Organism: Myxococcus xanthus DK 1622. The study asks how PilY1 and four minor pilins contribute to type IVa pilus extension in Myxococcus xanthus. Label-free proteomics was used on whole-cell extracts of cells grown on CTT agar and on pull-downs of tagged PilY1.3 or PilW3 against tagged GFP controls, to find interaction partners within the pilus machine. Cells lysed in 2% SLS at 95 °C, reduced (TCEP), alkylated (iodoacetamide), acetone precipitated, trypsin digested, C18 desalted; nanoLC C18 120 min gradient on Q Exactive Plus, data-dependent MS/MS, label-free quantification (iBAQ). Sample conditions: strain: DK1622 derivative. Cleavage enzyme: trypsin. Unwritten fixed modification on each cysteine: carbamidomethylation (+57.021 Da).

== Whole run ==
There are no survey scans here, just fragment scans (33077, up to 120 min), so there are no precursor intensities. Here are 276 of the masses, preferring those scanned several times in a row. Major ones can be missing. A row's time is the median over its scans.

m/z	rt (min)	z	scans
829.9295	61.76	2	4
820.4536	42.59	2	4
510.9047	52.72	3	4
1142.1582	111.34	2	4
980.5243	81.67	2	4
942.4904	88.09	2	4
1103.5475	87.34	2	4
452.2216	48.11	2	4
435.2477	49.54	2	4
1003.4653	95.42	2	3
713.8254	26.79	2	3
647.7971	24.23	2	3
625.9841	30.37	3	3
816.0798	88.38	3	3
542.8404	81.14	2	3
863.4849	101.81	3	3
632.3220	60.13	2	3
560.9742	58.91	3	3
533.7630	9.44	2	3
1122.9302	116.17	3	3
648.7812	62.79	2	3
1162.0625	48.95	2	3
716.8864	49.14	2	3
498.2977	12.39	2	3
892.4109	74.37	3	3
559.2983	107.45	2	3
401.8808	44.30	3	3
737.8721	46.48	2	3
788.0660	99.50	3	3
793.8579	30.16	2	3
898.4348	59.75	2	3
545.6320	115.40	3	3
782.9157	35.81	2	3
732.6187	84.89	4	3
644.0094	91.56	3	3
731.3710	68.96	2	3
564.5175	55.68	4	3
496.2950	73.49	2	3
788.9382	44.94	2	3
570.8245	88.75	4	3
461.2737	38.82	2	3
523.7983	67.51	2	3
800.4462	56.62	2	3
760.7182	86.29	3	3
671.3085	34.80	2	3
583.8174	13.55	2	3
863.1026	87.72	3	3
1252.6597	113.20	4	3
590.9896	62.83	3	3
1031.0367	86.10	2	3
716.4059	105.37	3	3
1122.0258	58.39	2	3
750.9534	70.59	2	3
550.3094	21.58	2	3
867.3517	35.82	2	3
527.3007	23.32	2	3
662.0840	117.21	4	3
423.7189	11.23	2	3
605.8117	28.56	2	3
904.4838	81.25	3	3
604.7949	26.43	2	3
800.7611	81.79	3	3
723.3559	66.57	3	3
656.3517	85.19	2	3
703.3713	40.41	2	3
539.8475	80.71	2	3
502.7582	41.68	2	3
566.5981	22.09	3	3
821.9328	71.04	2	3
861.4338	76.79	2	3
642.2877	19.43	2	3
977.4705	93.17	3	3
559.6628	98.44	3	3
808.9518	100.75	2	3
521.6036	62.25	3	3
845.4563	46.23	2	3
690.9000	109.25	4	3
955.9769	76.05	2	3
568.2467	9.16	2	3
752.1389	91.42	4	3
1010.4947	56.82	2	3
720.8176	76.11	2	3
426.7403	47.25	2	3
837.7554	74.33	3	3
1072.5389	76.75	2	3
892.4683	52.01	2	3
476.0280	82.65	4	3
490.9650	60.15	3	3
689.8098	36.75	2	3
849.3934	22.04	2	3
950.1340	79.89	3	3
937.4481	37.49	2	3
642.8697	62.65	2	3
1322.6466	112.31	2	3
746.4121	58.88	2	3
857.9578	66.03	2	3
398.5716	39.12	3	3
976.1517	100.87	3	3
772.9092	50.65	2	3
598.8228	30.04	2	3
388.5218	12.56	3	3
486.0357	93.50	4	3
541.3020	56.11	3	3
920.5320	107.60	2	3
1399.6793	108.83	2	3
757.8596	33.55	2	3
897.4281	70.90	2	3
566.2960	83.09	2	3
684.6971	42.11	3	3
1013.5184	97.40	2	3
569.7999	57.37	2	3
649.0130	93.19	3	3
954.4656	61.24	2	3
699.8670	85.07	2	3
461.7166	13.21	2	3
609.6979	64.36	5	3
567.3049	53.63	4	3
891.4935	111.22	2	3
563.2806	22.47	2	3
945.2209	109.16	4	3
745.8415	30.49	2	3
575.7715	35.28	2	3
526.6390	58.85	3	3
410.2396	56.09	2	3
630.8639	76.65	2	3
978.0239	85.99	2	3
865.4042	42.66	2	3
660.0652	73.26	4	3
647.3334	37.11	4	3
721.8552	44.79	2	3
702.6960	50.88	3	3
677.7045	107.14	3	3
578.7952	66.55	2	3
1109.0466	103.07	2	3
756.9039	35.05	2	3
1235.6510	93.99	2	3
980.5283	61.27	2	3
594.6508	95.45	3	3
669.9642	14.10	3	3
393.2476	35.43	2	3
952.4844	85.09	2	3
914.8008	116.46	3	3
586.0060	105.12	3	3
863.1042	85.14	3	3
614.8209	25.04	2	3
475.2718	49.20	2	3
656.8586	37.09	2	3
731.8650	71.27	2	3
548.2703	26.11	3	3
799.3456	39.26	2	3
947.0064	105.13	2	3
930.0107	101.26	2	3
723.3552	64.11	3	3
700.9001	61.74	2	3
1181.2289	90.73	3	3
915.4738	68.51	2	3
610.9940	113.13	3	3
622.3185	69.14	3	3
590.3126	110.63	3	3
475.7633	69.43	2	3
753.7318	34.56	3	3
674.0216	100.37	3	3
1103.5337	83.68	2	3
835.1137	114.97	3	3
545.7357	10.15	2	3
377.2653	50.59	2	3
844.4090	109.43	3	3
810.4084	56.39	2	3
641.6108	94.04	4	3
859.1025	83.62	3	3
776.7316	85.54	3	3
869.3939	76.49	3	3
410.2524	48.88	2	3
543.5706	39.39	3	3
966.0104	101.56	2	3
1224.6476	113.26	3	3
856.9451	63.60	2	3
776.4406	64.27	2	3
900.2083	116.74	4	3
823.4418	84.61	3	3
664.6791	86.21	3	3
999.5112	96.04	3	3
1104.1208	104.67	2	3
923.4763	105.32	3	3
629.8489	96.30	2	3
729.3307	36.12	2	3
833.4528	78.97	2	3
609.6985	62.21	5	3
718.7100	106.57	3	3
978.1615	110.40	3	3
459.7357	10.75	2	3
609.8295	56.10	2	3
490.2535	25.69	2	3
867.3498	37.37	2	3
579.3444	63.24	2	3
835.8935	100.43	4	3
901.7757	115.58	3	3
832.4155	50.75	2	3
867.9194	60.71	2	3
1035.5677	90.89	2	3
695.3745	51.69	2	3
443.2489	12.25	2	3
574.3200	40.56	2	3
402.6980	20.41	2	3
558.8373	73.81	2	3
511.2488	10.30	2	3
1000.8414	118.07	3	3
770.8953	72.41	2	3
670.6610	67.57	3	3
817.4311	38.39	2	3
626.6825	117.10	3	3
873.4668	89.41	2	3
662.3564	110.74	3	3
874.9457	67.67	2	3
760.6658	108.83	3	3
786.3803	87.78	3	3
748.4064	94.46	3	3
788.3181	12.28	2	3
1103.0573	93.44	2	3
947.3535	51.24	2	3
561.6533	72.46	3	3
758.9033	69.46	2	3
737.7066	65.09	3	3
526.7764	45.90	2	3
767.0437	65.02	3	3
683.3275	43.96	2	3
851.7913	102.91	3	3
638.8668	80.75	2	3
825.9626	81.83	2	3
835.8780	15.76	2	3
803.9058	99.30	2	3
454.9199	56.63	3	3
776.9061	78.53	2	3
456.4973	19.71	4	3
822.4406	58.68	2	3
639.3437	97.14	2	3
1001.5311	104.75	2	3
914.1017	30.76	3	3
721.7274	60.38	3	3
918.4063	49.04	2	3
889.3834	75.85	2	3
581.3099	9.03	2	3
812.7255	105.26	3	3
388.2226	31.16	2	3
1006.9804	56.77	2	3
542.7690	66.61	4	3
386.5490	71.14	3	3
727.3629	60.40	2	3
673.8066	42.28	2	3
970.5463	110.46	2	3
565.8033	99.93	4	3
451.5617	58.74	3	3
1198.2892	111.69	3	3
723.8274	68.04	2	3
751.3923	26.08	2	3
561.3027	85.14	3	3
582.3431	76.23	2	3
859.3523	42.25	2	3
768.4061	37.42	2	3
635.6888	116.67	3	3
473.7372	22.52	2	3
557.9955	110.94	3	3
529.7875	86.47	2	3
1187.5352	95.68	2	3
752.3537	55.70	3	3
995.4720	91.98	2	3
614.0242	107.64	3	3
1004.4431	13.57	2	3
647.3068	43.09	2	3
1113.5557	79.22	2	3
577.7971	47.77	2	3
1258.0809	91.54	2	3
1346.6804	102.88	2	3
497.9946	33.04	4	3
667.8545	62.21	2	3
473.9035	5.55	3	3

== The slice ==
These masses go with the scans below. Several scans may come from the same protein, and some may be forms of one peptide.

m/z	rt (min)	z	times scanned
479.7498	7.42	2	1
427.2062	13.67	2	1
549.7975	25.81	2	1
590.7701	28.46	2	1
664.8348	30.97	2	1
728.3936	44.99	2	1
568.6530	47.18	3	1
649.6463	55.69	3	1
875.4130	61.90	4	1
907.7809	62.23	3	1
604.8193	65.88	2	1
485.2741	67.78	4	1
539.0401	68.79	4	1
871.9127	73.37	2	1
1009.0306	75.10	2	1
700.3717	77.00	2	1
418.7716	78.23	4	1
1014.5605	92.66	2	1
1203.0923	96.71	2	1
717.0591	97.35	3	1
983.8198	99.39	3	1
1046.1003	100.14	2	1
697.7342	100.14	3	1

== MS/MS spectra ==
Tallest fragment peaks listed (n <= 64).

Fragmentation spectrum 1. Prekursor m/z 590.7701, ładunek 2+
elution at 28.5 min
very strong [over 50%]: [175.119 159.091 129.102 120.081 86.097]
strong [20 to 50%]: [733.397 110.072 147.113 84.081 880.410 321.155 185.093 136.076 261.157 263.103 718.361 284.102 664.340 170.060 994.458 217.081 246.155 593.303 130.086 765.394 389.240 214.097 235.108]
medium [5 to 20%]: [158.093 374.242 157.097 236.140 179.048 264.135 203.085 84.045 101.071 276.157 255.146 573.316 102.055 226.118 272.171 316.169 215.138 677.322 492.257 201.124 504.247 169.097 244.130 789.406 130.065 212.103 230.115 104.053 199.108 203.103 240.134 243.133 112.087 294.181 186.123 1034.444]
Interpreted peaks: 175.119 = y1; 272.171 = y2; 492.257 = y4; 593.303 = y5; 664.340 = y6; 765.394 = y7; 880.410 = y8; 994.458 = y9; 158.093 = y1-NH3; 255.146 = y2-NH3; 284.102 = b2-NH3; 212.103 = int. ATG-H2O; 230.115 = int. ATG; 112.087 = imm. R-NH3; 136.076 = imm. Y; 159.091 = imm. W
Hits:
- WNDTATGYPR (prob. 0.99)
From: Non-ribosomal peptide synthase (MXAN_4414, Q1D438)

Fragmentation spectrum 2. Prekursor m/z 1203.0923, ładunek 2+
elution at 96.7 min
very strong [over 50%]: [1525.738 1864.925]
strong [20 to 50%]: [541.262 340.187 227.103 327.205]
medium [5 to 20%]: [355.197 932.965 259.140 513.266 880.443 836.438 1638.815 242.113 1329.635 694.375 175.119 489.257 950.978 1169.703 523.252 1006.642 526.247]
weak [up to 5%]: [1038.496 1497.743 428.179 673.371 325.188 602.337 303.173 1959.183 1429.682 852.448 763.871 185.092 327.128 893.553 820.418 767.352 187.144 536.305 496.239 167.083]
Interpreted peaks: 175.119 = y1; 303.173 = y2; 489.257 = y3; 602.337 = y4; 673.371 = y5; 836.438 = y6; 1038.496 = y8; 1329.635 = y10; 1525.738 = y12; 1638.815 = y13; 1864.925 = y15; 932.965 = y15^2; 428.179 = b5; 541.262 = b6; 767.352 = b8; 880.443 = b9; 523.252 = b6-H2O; 513.266 = a6; 852.448 = a9; 167.083 = int. PS-H2O; 185.092 = int. PS; 227.103 = int. EP; 242.113 = int. PSG; 325.188 = int. PVQ; 340.187 = int. LPE; 355.197 = int. PSGL; 536.305 = int. PELPV
Hits:
- GEPSGLPELPVQYSDYALWQR (prob. 0.99)
From: Non-ribosomal peptide synthase (MXAN_4414, Q1D438)

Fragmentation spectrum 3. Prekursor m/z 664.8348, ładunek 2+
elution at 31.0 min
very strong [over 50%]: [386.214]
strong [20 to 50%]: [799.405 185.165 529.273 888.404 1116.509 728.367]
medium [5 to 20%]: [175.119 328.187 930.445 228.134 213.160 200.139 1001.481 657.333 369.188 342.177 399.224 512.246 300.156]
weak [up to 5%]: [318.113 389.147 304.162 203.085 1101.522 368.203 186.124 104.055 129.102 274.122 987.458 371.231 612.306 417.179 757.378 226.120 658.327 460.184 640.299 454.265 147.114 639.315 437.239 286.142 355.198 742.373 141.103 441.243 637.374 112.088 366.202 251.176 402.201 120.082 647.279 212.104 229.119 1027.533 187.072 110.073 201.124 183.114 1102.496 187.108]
Interpreted peaks: 175.119 = y1; 304.162 = y2; 529.273 = y4; 657.333 = y5; 728.367 = y6; 799.405 = y7; 930.445 = y8; 1001.481 = y9; 1116.509 = y10; 213.160 = b2; 328.187 = b3; 399.224 = b4; 639.315 = y5-H2O; 640.299 = y5-NH3; 185.165 = a2; 371.231 = a4; 187.072 = int. DA; 201.124 = int. LD-CO; 203.085 = int. AM; 226.120 = int. QP; 229.119 = int. LD; 274.122 = int. AMA; 300.156 = int. LDA; 318.113 = int. DAM; 389.147 = int. DAMA; 104.055 = imm. M; 112.088 = imm. R-NH3
Hits:
- VLDAMAAQPQER (prob. 0.99)
From: Non-ribosomal peptide synthase (MXAN_4414, Q1D438)

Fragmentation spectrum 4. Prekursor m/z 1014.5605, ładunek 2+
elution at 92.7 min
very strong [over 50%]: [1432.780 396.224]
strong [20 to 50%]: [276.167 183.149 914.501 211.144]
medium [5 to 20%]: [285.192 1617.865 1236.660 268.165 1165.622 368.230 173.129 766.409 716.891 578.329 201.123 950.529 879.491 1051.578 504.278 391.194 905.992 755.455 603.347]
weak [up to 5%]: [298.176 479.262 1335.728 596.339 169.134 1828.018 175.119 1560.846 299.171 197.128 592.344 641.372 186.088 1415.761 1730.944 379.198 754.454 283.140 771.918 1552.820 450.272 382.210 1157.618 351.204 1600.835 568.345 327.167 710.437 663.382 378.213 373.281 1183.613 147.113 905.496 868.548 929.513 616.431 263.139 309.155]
Interpreted peaks: 175.119 = y1; 276.167 = y2; 391.194 = y3; 504.278 = y4; 603.347 = y5; 766.409 = y6; 879.491 = y7; 950.529 = y8; 1051.578 = y9; 1165.622 = y10; 1236.660 = y11; 1335.728 = y12; 1432.780 = y13; 716.891 = y13^2; 1560.846 = y14; 1617.865 = y15; 1730.944 = y16; 914.501 = y17^2; 201.123 = b2; 298.176 = b3; 596.339 = b6; 1415.761 = y13-NH3; 771.918 = y14-H2O^2; 1600.835 = y15-NH3; 905.496 = y17-H2O^2; 905.992 = y17-NH3^2; 450.272 = b5-H2O; 578.329 = b6-H2O; 173.129 = a2; 568.345 = a6; 169.134 = int. VP-CO; 183.149 = int. PI-CO; 186.088 = int. GQ; 197.128 = int. VP; 211.144 = int. PI; 263.139 = int. YV; 268.165 = int. PIG; 283.140 = int. GQP; 299.171 = int. IGQ; 382.210 = int. GQPV; 396.224 = int. PIGQ; 592.344 = int. PIGQPV
Hits:
- TVPIGQPVANTALYVLDTR (prob. 0.99)
From: Non-ribosomal peptide synthase (MXAN_4414, Q1D438)

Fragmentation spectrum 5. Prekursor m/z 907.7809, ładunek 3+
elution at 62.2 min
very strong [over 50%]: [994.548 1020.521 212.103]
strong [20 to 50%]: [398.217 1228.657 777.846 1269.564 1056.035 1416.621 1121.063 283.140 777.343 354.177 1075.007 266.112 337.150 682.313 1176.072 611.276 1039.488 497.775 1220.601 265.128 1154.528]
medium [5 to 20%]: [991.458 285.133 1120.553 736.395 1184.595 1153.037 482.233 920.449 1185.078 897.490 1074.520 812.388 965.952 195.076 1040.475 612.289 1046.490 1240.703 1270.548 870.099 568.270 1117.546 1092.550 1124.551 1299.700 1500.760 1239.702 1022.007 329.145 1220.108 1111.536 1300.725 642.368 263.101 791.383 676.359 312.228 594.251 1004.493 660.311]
Interpreted peaks: 642.368 = y5; 897.490 = y8; 994.548 = y9; 497.775 = y9^2; 1228.657 = y11; 1299.700 = y12; 1020.521 = y19^2; 1056.035 = y20^2; 1120.553 = y21^2; 1184.595 = y22^2; 1220.108 = y23^2; 212.103 = b2; 283.140 = b3; 354.177 = b4; 482.233 = b5; 611.276 = b6; 682.313 = b7; 1040.475 = b21^2; 1124.551 = b23^2; 1111.536 = y21-H2O^2; 1176.072 = y22-NH3^2; 195.076 = b2-NH3; 265.128 = b3-H2O; 266.112 = b3-NH3; 337.150 = b4-NH3; 594.251 = b6-NH3; 329.145 = int. AQE; 568.270 = int. PAAQEA; 1121.063 = y21^2 M+1; 1220.601 = y23^2 M+1
Hits:
- NPAAQEAPSEQVAEAPHPPGTPAWLR (prob. 0.90)
From: Non-ribosomal peptide synthase (MXAN_4414, Q1D438)

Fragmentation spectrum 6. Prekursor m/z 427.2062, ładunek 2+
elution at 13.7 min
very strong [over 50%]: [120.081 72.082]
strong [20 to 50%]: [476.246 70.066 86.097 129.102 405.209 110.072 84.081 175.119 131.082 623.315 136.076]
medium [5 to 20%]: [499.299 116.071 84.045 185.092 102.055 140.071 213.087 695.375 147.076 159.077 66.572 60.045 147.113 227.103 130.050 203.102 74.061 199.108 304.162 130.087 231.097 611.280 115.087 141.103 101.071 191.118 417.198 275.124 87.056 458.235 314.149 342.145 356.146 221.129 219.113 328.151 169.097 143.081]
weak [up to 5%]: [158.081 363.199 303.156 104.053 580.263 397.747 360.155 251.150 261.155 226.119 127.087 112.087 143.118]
Interpreted peaks: 175.119 = y1; 304.162 = y2; 405.209 = y3; 476.246 = y4; 623.315 = y5; 231.097 = b2; 458.235 = y4-H2O; 303.156 = y5-H2O^2; 213.087 = b2-H2O; 360.155 = b3-H2O; 102.055 = a1; 203.102 = a2; 74.061 = imm. T; 84.045 = imm. E-H2O; 112.087 = imm. R-NH3; 120.081 = imm. F
Hits:
- ETFATER (prob. 0.99)
From: Non-ribosomal peptide synthase (MXAN_4414, Q1D438)

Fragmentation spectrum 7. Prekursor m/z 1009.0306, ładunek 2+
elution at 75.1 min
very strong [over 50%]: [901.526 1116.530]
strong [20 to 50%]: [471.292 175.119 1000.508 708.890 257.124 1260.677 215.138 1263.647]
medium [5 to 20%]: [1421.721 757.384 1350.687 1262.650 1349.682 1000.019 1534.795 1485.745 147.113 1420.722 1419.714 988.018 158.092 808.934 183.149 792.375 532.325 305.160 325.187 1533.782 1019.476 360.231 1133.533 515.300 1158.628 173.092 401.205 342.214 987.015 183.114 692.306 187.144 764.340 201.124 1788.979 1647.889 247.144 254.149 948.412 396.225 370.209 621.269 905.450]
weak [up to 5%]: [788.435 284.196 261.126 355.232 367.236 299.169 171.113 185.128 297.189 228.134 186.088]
Interpreted peaks: 175.119 = y1; 532.325 = y4; 788.435 = y7; 901.526 = y8; 1260.677 = y11; 708.890 = y12^2; 808.934 = y14^2; 201.124 = b2; 401.205 = b4; 757.384 = b7; 1116.530 = b10; 1485.745 = b14; 158.092 = y1-NH3; 305.160 = y2-NH3; 515.300 = y4-NH3; 183.114 = b2-H2O; 254.149 = b3-H2O; 1000.019 = prec-H2O^2; 1000.508 = prec-NH3^2; 171.113 = int. LG; 173.092 = int. TA; 186.088 = int. GQ; 299.169 = int. LGQ
Hits:
- VTAEAERPFDLGQAPLFR (prob. 0.90)
From: Non-ribosomal peptide synthase (MXAN_4414, Q1D438)
Another precursor seems to contribute: AQGLLIASPEYNSSIPGGLK [z=2] - 147.113 = y1; 257.124 = b3; 370.209 = b4; 471.292 = y5; 1419.714 = y14

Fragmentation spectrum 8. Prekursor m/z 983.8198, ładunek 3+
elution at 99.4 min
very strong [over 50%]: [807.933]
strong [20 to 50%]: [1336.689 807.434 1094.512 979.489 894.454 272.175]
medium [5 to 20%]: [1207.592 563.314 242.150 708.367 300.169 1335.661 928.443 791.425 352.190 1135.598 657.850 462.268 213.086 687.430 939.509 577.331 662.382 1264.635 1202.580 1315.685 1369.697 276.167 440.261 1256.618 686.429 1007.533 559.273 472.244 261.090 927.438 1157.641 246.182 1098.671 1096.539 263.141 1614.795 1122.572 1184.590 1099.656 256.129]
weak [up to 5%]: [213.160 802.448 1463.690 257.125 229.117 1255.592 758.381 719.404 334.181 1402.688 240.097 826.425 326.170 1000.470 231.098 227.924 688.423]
Interpreted peaks: 276.167 = y2; 462.268 = y4; 563.314 = y5; 662.382 = y6; 791.425 = y7; 979.489 = y9; 1094.512 = y10; 1207.592 = y11; 1335.661 = y12; 231.098 = b2; 472.244 = b4; 559.273 = b5; 826.425 = b8; 1614.795 = b14; 213.086 = b2-H2O; 326.170 = b3-H2O; 256.129 = int. SPA
Hits:
- ETLQSPAVQQFWAQQLDGMEVTSVTR (prob. 0.99)
From: Non-ribosomal peptide synthase (MXAN_4414, Q1D438)

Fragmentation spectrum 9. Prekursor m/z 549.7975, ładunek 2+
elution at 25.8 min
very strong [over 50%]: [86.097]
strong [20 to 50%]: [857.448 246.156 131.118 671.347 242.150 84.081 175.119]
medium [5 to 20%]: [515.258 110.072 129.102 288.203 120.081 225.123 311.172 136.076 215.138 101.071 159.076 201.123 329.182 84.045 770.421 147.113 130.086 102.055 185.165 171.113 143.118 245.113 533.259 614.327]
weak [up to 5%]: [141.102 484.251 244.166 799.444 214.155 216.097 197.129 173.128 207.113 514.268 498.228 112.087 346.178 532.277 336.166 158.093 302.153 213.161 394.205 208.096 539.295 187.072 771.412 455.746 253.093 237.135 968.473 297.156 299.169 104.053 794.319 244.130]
Interpreted peaks: 175.119 = y1; 246.156 = y2; 515.258 = y5; 614.327 = y6; 671.347 = y7; 770.421 = y8; 857.448 = y9; 242.150 = b2; 329.182 = b3; 158.093 = y1-NH3; 498.228 = y5-NH3; 968.473 = y10-NH3; 484.251 = y10-H2O^2; 225.123 = b2-NH3; 311.172 = b3-H2O; 214.155 = a2; 159.076 = int. DA-CO; 187.072 = int. DA; 216.097 = int. QS; 244.130 = int. SVG; 84.045 = imm. Q-NH3; 86.097 = imm. L/I; 101.071 = imm. Q; 112.087 = imm. R-NH3
Hits:
- LQSVGVGPDAR (prob. 0.99)
From: Non-ribosomal peptide synthase (MXAN_4414, Q1D438)

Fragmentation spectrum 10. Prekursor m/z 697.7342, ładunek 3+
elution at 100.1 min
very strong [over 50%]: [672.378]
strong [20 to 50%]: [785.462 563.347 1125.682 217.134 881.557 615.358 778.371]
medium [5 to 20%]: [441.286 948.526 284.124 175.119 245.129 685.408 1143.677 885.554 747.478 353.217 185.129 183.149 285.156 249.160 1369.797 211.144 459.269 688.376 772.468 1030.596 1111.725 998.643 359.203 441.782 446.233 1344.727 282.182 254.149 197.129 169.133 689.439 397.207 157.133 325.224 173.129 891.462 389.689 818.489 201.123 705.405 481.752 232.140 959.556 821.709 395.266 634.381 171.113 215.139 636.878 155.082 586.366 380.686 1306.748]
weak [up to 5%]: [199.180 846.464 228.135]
Interpreted peaks: 175.119 = y1; 232.140 = y2; 459.269 = y4; 615.358 = y6; 672.378 = y7; 785.462 = y8; 948.526 = y9; 1344.727 = y13; 185.129 = b2; 282.182 = b3; 395.266 = b4; 747.478 = b8; 1030.596 = b11; 1143.677 = b12; 1306.748 = b13; 157.133 = a2; 155.082 = int. PG; 169.133 = int. PV-CO; 171.113 = int. IG; 183.149 = int. PL-CO; 197.129 = int. PV; 211.144 = int. PL; 228.135 = int. VQ; 254.149 = int. PVG; 284.124 = int. PGE; 285.156 = int. GVQ; 353.217 = int. PVGV; 397.207 = int. PGEL
Hits:
- LAPLPVGVPGELYIGGVQVGR (prob. 0.99)
From: Non-ribosomal peptide synthase (MXAN_4414, Q1D438)

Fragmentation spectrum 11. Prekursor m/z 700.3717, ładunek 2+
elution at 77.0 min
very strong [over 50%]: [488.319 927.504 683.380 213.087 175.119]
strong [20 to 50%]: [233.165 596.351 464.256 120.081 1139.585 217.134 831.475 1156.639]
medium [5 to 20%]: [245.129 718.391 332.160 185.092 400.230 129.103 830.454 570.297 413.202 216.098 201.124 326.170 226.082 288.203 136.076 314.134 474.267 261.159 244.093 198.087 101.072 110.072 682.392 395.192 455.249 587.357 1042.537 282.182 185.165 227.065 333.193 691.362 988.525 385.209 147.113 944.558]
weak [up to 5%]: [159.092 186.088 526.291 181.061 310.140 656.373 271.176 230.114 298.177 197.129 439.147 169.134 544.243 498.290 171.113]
Interpreted peaks: 175.119 = y1; 400.230 = y4; 596.351 = y6; 683.380 = y7; 830.454 = y8; 927.504 = y9; 464.256 = y9^2; 1042.537 = y10; 1139.585 = y11; 261.159 = b2; 570.297 = b5; 333.193 = y7-H2O^2; 455.249 = y9-H2O^2; 233.165 = a2; 691.362 = prec-H2O^2; 169.134 = int. PV-CO; 185.092 = int. SP; 197.129 = int. PV; 213.087 = int. PD; 217.134 = int. PF-CO; 245.129 = int. PF; 310.140 = int. PDP; 326.170 = int. IPD; 332.160 = int. PFS; 544.243 = int. PDPFS; 120.081 = imm. F
Hits:
- FIPDPFSPVPGAR (prob. 0.99)
From: Non-ribosomal peptide synthase (MXAN_4414, Q1D438)
Another precursor seems to contribute: QDPDIIMIGEIR [z=2] - 244.093 = b2; 288.203 = y2; 474.267 = y4; 718.391 = y6; 831.475 = y7; 944.558 = y8; 1156.639 = y10

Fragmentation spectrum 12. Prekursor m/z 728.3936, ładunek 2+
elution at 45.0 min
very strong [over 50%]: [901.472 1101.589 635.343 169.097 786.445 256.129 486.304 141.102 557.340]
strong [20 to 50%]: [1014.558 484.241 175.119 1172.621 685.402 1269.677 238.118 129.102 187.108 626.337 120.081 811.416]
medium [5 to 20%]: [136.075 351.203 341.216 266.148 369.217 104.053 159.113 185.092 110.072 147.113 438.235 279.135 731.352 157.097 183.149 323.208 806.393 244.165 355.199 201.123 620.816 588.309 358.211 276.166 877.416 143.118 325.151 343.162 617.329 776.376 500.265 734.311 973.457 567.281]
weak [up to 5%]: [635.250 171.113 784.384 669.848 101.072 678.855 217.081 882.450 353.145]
Interpreted peaks: 175.119 = y1; 276.166 = y2; 486.304 = y4; 557.340 = y5; 685.402 = y6; 786.445 = y7; 901.472 = y8; 1014.558 = y9; 1101.589 = y10; 1172.621 = y11; 1269.677 = y12; 635.343 = y12^2; 678.855 = y13^2; 187.108 = b2; 355.199 = b4; 626.337 = y12-H2O^2; 669.848 = y13-H2O^2; 169.097 = b2-H2O; 266.148 = b3-H2O; 159.113 = a2; 157.097 = int. SP-CO; 185.092 = int. SP; 201.123 = int. SL; 217.081 = int. DT; 238.118 = int. SPA-H2O; 256.129 = int. SPA; 343.162 = int. SPAS; 484.241 = int. PASLD; 101.072 = imm. Q
Hits:
- VSPASLDTQAPLTR (prob. 0.99)
From: Non-ribosomal peptide synthase (MXAN_4414, Q1D438)

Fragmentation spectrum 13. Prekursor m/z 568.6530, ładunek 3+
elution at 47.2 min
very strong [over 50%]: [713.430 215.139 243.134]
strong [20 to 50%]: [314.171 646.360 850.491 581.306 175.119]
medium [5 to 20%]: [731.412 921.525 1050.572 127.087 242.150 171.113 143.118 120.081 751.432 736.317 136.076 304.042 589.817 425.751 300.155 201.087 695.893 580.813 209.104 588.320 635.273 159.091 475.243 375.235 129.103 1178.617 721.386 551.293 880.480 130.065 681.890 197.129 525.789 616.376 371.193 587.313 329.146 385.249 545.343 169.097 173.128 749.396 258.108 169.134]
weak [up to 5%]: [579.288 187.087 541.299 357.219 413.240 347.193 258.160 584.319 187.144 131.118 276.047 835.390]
Interpreted peaks: 175.119 = y1; 375.235 = y3; 545.343 = y5; 616.376 = y6; 713.430 = y7; 357.219 = y7^2; 850.491 = y8; 425.751 = y8^2; 921.525 = y9; 1050.572 = y10; 525.789 = y10^2; 1178.617 = y11; 589.817 = y11^2; 646.360 = y12^2; 695.893 = y13^2; 731.412 = y14^2; 243.134 = b2; 314.171 = b3; 413.240 = b4; 580.813 = y11-H2O^2; 581.306 = y11-NH3^2; 215.139 = a2; 143.118 = int. AV-CO; 169.097 = int. PA; 171.113 = int. AV; 201.087 = int. EA; 209.104 = int. AH; 242.150 = int. LQ; 258.108 = int. QE; 300.155 = int. EAV; 329.146 = int. QEA; 371.193 = int. LQE
Hits:
- LEAVLQEAHPAAVVTR (prob. 0.99)
From: Non-ribosomal peptide synthase (MXAN_4414, Q1D438)

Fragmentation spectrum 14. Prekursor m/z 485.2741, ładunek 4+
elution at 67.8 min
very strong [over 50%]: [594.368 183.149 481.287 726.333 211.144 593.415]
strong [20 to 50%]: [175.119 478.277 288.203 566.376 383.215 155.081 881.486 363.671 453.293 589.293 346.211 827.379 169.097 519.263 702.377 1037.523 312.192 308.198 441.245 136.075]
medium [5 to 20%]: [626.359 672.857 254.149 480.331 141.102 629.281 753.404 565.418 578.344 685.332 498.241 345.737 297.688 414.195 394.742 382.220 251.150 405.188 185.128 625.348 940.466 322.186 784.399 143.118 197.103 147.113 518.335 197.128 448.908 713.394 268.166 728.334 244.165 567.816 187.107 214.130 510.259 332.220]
Interpreted peaks: 175.119 = y1; 383.215 = y3; 498.241 = y4; 629.281 = y5; 726.333 = y6; 363.671 = y6^2; 827.379 = y7; 414.195 = y7^2; 940.466 = y8; 1037.523 = y9; 519.263 = y9^2; 672.857 = y12^2; 448.908 = y12^3; 214.130 = b2; 382.220 = b4; 481.287 = b5; 594.368 = b6; 297.688 = b6^2; 346.211 = b7^2; 394.742 = b8^2; 405.188 = y7-H2O^2; 510.259 = y9-H2O^2; 197.103 = b2-NH3; 453.293 = a5; 566.376 = a6; 141.102 = int. PA-CO; 169.097 = int. PA; 183.149 = int. LP-CO; 211.144 = int. LP; 268.166 = int. PAV; 308.198 = int. LPP; 312.192 = int. PLT; 518.335 = int. PPLPL
Hits:
- GRPAVLPPLPLTPMDHAR (prob. 0.99)
From: Non-ribosomal peptide synthase (MXAN_4414, Q1D438)

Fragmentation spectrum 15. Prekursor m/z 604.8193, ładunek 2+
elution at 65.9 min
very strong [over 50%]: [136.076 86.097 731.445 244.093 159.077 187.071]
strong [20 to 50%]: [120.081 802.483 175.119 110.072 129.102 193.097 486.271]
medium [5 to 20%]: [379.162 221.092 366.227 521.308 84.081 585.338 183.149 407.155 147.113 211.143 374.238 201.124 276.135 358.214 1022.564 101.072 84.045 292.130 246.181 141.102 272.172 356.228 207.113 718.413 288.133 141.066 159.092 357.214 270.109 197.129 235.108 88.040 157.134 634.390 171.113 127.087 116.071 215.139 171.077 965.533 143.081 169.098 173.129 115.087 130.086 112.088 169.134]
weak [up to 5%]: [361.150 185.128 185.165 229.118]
Interpreted peaks: 147.113 = y1; 246.181 = y2; 374.238 = y3; 521.308 = y4; 634.390 = y5; 731.445 = y6; 366.227 = y6^2; 802.483 = y7; 1022.564 = y9; 187.071 = b2; 244.093 = b3; 407.155 = b4; 129.102 = y1-H2O; 130.086 = y1-NH3; 356.228 = y3-H2O; 357.214 = y3-NH3; 88.040 = a1; 159.077 = a2; 379.162 = a4; 141.102 = int. AP-CO; 169.098 = int. AP; 183.149 = int. PL-CO; 193.097 = int. GY-CO; 207.113 = int. YA-CO; 211.143 = int. PL; 221.092 = int. GY; 235.108 = int. YA; 276.135 = int. FQ; 292.130 = int. AGY; 358.214 = int. PLF; 486.271 = int. PLFQ; 585.338 = int. PLFQV; 84.045 = imm. Q-NH3; 84.081 = imm. K-NH3; 86.097 = imm. L/I; 101.072 = imm. Q; 120.081 = imm. F; 136.076 = imm. Y
Hits:
- DAGYAPLFQVK (prob. 0.99)
From: Non-ribosomal peptide synthase (MXAN_4414, Q1D438)

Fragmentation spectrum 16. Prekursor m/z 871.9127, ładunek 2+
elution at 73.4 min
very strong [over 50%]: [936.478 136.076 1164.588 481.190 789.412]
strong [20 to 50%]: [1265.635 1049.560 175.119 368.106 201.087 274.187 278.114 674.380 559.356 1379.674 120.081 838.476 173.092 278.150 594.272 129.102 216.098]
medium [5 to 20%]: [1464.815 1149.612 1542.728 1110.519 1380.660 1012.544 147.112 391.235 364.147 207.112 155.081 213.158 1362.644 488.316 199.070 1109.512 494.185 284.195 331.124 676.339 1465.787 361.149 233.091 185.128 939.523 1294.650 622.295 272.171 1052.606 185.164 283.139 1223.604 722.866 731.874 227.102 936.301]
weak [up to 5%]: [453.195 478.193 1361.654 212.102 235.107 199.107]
Interpreted peaks: 175.119 = y1; 274.187 = y2; 488.316 = y4; 559.356 = y5; 674.380 = y6; 789.412 = y7; 936.478 = y8; 1049.560 = y9; 1164.588 = y10; 1265.635 = y11; 1379.674 = y12; 1542.728 = y13; 201.087 = b2; 364.147 = b3; 478.193 = b4; 1361.654 = y12-H2O; 1362.644 = y12-NH3; 173.092 = a2; 185.164 = int. IV-CO; 213.158 = int. IV; 216.098 = int. NT; 278.114 = int. YN; 331.124 = int. NTD; 494.185 = int. YNTD; 120.081 = imm. F; 136.076 = imm. Y
Hits:
- AEYNTDLFDDATIVR (prob. 0.99)
From: Non-ribosomal peptide synthase (MXAN_4414, Q1D438)

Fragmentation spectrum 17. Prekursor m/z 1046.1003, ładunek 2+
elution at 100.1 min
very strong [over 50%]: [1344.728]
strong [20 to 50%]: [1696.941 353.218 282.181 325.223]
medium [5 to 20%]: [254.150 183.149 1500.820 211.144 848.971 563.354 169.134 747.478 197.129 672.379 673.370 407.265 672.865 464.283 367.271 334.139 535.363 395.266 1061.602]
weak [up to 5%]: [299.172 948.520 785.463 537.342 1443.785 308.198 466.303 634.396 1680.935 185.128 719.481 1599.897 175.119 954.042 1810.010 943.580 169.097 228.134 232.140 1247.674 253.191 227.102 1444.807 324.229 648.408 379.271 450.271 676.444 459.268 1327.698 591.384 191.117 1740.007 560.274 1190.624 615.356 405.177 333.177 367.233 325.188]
The same neutral mass as scan 10, in a different charge state and at about the same time. The peaks in common include that scan's y1, y2, y4, y6, y7, y8, y9 and y13.
Interpreted peaks: 175.119 = y1; 232.140 = y2; 459.268 = y4; 615.356 = y6; 672.379 = y7; 785.463 = y8; 948.520 = y9; 1061.602 = y10; 1247.674 = y12; 1344.728 = y13; 672.865 = y13^2; 1443.785 = y14; 1500.820 = y15; 1599.897 = y16; 1696.941 = y17; 848.971 = y17^2; 1810.010 = y18; 954.042 = y19^2; 185.128 = b2; 282.181 = b3; 395.266 = b4; 591.384 = b6; 648.408 = b7; 747.478 = b8; 1327.698 = y13-NH3; 367.271 = a4; 719.481 = a8; 169.097 = int. AP; 169.134 = int. PV-CO; 183.149 = int. PL-CO; 197.129 = int. PV; 211.144 = int. PL; 228.134 = int. VQ; 254.150 = int. PVG; 308.198 = int. PLP; 353.218 = int. PVGV; 367.233 = int. LPVG; 407.265 = int. PLPV; 450.271 = int. PVGVP; 464.283 = int. PLPVG; 560.274 = int. PGELY; 563.354 = int. PLPVGV; 673.370 = y13^2 M+1
Hits:
- LAPLPVGVPGELYIGGVQVGR (prob. 0.99)
From: Non-ribosomal peptide synthase (MXAN_4414, Q1D438)

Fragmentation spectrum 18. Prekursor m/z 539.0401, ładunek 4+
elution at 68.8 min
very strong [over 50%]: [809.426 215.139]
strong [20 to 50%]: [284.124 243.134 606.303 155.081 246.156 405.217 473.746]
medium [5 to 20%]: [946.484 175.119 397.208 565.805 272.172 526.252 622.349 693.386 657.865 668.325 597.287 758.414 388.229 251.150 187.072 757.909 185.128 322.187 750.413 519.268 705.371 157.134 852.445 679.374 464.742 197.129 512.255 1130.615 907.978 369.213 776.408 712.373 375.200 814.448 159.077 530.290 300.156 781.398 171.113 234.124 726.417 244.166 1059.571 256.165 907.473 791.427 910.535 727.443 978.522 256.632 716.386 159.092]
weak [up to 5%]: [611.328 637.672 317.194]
Interpreted peaks: 175.119 = y1; 246.156 = y2; 375.200 = y3; 512.255 = y4; 256.632 = y4^2; 611.328 = y5; 712.373 = y6; 809.426 = y7; 405.217 = y7^2; 946.484 = y8; 473.746 = y8^2; 1059.571 = y9; 530.290 = y9^2; 1130.615 = y10; 565.805 = y10^2; 622.349 = y11^2; 657.865 = y12^2; 693.386 = y13^2; 757.909 = y14^2; 814.448 = y15^2; 907.473 = y17^2; 637.672 = y18^3; 243.134 = b2; 397.208 = b4; 526.252 = b5; 464.742 = y8-H2O^2; 215.139 = a2; 369.213 = a4; 155.081 = int. PG; 157.134 = int. AL-CO; 159.077 = int. GE-CO; 185.128 = int. AL; 187.072 = int. GE; 251.150 = int. LH; 256.165 = int. AAL; 284.124 = int. EPG; 300.156 = int. GEI; 322.187 = int. ALH; 597.287 = int. PGEIEA; 758.414 = y14^2 M+1; 907.978 = y17^2 M+1
Hits:
- IEPGEIEAALALHPTVHEAR (prob. 0.99)
From: Non-ribosomal peptide synthase (MXAN_4414, Q1D438)

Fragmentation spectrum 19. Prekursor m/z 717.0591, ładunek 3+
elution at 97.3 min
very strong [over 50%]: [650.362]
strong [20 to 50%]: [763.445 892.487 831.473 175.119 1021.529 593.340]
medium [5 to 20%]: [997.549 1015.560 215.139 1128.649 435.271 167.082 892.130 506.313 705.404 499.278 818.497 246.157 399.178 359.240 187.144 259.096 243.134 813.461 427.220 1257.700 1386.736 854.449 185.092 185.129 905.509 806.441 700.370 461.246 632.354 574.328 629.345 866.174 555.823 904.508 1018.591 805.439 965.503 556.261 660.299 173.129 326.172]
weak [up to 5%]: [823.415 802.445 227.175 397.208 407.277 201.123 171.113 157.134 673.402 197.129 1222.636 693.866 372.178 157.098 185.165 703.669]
Interpreted peaks: 175.119 = y1; 246.157 = y2; 359.240 = y3; 506.313 = y4; 593.340 = y5; 650.362 = y6; 763.445 = y7; 892.487 = y8; 1021.529 = y9; 185.129 = b2; 435.271 = b4; 831.473 = b8; 1015.560 = b10; 1128.649 = b11; 629.345 = b12^2; 1386.736 = b13; 693.866 = b13^2; 632.354 = y6-H2O; 813.461 = b8-H2O; 997.549 = b10-H2O; 499.278 = b10-H2O^2; 555.823 = b11-H2O^2; 157.134 = a2; 407.277 = a4; 157.098 = int. PS-CO; 167.082 = int. PS-H2O; 171.113 = int. LG; 173.129 = int. SL-CO; 185.092 = int. PS; 201.123 = int. SL; 215.139 = int. LE-CO; 243.134 = int. LE; 372.178 = int. LEE; 397.208 = int. PPTT; 427.220 = int. PSLE; 556.261 = int. PSLEE
Hits:
- LAIHPPTTPSLEELGSFIAR (prob. 0.99)
From: Non-ribosomal peptide synthase (MXAN_4414, Q1D438)

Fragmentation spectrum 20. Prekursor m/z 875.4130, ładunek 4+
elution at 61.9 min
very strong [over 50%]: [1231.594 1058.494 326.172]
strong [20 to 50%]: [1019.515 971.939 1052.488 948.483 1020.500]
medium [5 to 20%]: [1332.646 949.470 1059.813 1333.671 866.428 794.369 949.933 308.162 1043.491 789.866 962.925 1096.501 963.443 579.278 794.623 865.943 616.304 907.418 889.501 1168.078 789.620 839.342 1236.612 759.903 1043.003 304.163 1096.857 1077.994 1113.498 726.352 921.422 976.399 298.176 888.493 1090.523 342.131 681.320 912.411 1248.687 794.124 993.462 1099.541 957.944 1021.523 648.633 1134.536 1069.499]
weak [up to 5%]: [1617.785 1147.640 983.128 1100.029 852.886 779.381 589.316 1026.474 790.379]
Interpreted peaks: 304.163 = y2; 681.320 = y5; 948.483 = y8; 1019.515 = y9; 1134.536 = y10; 1231.594 = y11; 616.304 = y11^2; 1332.646 = y12; 993.462 = y18^2; 1043.003 = y19^2; 1099.541 = y20^2; 1168.078 = y21^2; 1236.612 = y22^2; 983.128 = y26^3; 1058.494 = y28^3; 794.124 = y28^4; 326.172 = b3; 971.939 = b17^2; 726.352 = y13-H2O^2; 1090.523 = y20-H2O^2; 308.162 = b3-H2O; 963.443 = b17-NH3^2; 298.176 = a3; 342.131 = int. PED; 794.369 = y28^4 M+1; 794.623 = y28^4 M+2
Hits:
- DPLPEDTCVHHLVETQASHTPDAPAVTFEER (prob. 0.99)
From: Non-ribosomal peptide synthase (MXAN_4414, Q1D438)

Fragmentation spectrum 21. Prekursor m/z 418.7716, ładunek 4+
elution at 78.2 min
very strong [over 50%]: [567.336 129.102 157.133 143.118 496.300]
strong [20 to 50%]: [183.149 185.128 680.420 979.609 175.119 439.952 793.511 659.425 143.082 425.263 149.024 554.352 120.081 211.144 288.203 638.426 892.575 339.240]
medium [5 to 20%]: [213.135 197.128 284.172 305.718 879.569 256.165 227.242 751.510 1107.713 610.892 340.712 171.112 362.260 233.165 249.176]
Interpreted peaks: 175.119 = y1; 288.203 = y2; 425.263 = y3; 213.135 = y3^2; 496.300 = y4; 567.336 = y5; 284.172 = y5^2; 680.420 = y6; 340.712 = y6^2; 793.511 = y7; 892.575 = y8; 979.609 = y9; 1107.713 = y10; 554.352 = y10^2; 610.892 = y11^2; 659.425 = y12^2; 439.952 = y12^3; 185.128 = b2; 256.165 = b3; 879.569 = b9; 157.133 = a2; 143.082 = int. AA; 143.118 = int. AV-CO; 171.112 = int. AV; 183.149 = int. PL-CO; 197.128 = int. VP; 211.144 = int. PL; 339.240 = int. PLK; 638.426 = int. PLKSVL
Hits:
- LAAVPLKSVLLAAHLR (prob. 0.99)
From: Non-ribosomal peptide synthase (MXAN_4414, Q1D438)

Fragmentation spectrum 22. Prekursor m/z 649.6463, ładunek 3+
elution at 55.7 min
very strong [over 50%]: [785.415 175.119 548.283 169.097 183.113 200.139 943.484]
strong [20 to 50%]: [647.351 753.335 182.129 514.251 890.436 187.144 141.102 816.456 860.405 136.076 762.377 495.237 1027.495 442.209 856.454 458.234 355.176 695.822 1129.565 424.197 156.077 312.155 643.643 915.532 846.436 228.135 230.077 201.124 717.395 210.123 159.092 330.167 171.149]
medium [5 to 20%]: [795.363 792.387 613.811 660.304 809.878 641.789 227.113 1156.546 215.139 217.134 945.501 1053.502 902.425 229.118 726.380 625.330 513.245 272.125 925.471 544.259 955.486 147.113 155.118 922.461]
Interpreted peaks: 175.119 = y1; 548.283 = y4; 647.351 = y5; 762.377 = y6; 890.436 = y7; 1027.495 = y8; 514.251 = y8^2; 1156.546 = y9; 660.304 = y10^2; 695.822 = y11^2; 753.335 = y12^2; 809.878 = y13^2; 860.405 = y14^2; 228.135 = b2; 210.123 = b2-H2O; 312.155 = b3-NH3; 902.425 = b8-H2O; 641.789 = b11-H2O^2; 200.139 = a2; 643.643 = prec-H2O^3; 330.167 = int. TLD; 136.076 = imm. Y
Hits:
- QVTLDAYEHQDVPFER (prob. 0.99)
From: Non-ribosomal peptide synthase (MXAN_4414, Q1D438)

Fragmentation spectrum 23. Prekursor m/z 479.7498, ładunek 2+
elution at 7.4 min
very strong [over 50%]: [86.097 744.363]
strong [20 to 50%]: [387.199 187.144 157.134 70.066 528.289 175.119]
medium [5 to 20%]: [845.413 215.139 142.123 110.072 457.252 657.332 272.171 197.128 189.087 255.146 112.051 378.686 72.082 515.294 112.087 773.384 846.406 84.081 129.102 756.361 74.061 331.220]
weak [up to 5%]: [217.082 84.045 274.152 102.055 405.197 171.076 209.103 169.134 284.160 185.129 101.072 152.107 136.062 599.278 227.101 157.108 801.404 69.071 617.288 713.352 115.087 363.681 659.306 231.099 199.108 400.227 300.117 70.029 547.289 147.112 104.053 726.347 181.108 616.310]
Interpreted peaks: 175.119 = y1; 272.171 = y2; 400.227 = y3; 457.252 = y4; 528.289 = y5; 657.332 = y6; 744.363 = y7; 845.413 = y8; 215.139 = b2; 157.108 = y1-H2O; 255.146 = y2-NH3; 726.347 = y7-H2O; 363.681 = y7-H2O^2; 197.128 = b2-H2O; 284.160 = b3-H2O; 187.144 = a2; 171.076 = int. TS-H2O; 189.087 = int. TS; 217.082 = int. SE; 70.066 = imm. P; 74.061 = imm. T; 84.045 = imm. E-H2O; 86.097 = imm. L/I; 101.072 = imm. Q; 102.055 = imm. E; 112.087 = imm. R-NH3
Hits:
- ITSEAGQPR (prob. 0.99)
From: Non-ribosomal peptide synthase (MXAN_4414, Q1D438)

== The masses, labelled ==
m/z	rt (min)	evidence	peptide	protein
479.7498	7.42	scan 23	ITSEAGQPR	Non-ribosomal peptide synthase (Q1D438)
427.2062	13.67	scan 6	ETFATER	Non-ribosomal peptide synthase (Q1D438)
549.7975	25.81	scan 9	LQSVGVGPDAR	Non-ribosomal peptide synthase (Q1D438)
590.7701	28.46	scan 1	WNDTATGYPR	Non-ribosomal peptide synthase (Q1D438)
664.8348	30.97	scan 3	VLDAMAAQPQER	Non-ribosomal peptide synthase (Q1D438)
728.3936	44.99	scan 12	VSPASLDTQAPLTR	Non-ribosomal peptide synthase (Q1D438)
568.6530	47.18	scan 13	LEAVLQEAHPAAVVTR	Non-ribosomal peptide synthase (Q1D438)
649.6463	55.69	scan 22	QVTLDAYEHQDVPFER	Non-ribosomal peptide synthase (Q1D438)
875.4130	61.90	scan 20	DPLPEDTCVHHLVETQASHTPDAPAVTFEER	Non-ribosomal peptide synthase (Q1D438)
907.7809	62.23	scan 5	NPAAQEAPSEQVAEAPHPPGTPAWLR	Non-ribosomal peptide synthase (Q1D438)
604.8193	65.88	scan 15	DAGYAPLFQVK	Non-ribosomal peptide synthase (Q1D438)
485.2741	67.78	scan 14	GRPAVLPPLPLTPMDHAR	Non-ribosomal peptide synthase (Q1D438)
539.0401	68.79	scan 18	IEPGEIEAALALHPTVHEAR	Non-ribosomal peptide synthase (Q1D438)
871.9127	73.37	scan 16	AEYNTDLFDDATIVR	Non-ribosomal peptide synthase (Q1D438)
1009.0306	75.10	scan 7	VTAEAERPFDLGQAPLFR	Non-ribosomal peptide synthase (Q1D438)
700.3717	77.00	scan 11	FIPDPFSPVPGAR	Non-ribosomal peptide synthase (Q1D438)
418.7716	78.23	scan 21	LAAVPLKSVLLAAHLR	Non-ribosomal peptide synthase (Q1D438)
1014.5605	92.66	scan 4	TVPIGQPVANTALYVLDTR	Non-ribosomal peptide synthase (Q1D438)
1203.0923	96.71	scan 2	GEPSGLPELPVQYSDYALWQR	Non-ribosomal peptide synthase (Q1D438)
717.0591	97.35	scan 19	LAIHPPTTPSLEELGSFIAR	Non-ribosomal peptide synthase (Q1D438)
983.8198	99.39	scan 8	ETLQSPAVQQFWAQQLDGMEVTSVTR	Non-ribosomal peptide synthase (Q1D438)
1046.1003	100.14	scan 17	LAPLPVGVPGELYIGGVQVGR	Non-ribosomal peptide synthase (Q1D438)
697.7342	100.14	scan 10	LAPLPVGVPGELYIGGVQVGR	Non-ribosomal peptide synthase (Q1D438)

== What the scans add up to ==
- Scans 1, 2, 3, 4, 5, 6, 7, 8, 9, 10, 11, 12, 13, 14, 15, 16, 17, 18, 19, 20, 21, 22 and 23: 22 peptides of Non-ribosomal peptide synthase (MXAN_4414, Q1D438). These scans cover residues 583-608, 617-630, 748-756, 784-801, 845-862, 1472-1511, 1921-1941, 2075-2090, 2100-2110, 2158-2172, 2209-2218, 2431-2450, 2583-2595, 2628-2647, 3015-3040, 3074-3089, 3143-3149, 3248-3259, 3283-3313, 3331-3341 and 3378-3393 of its 3906 residues.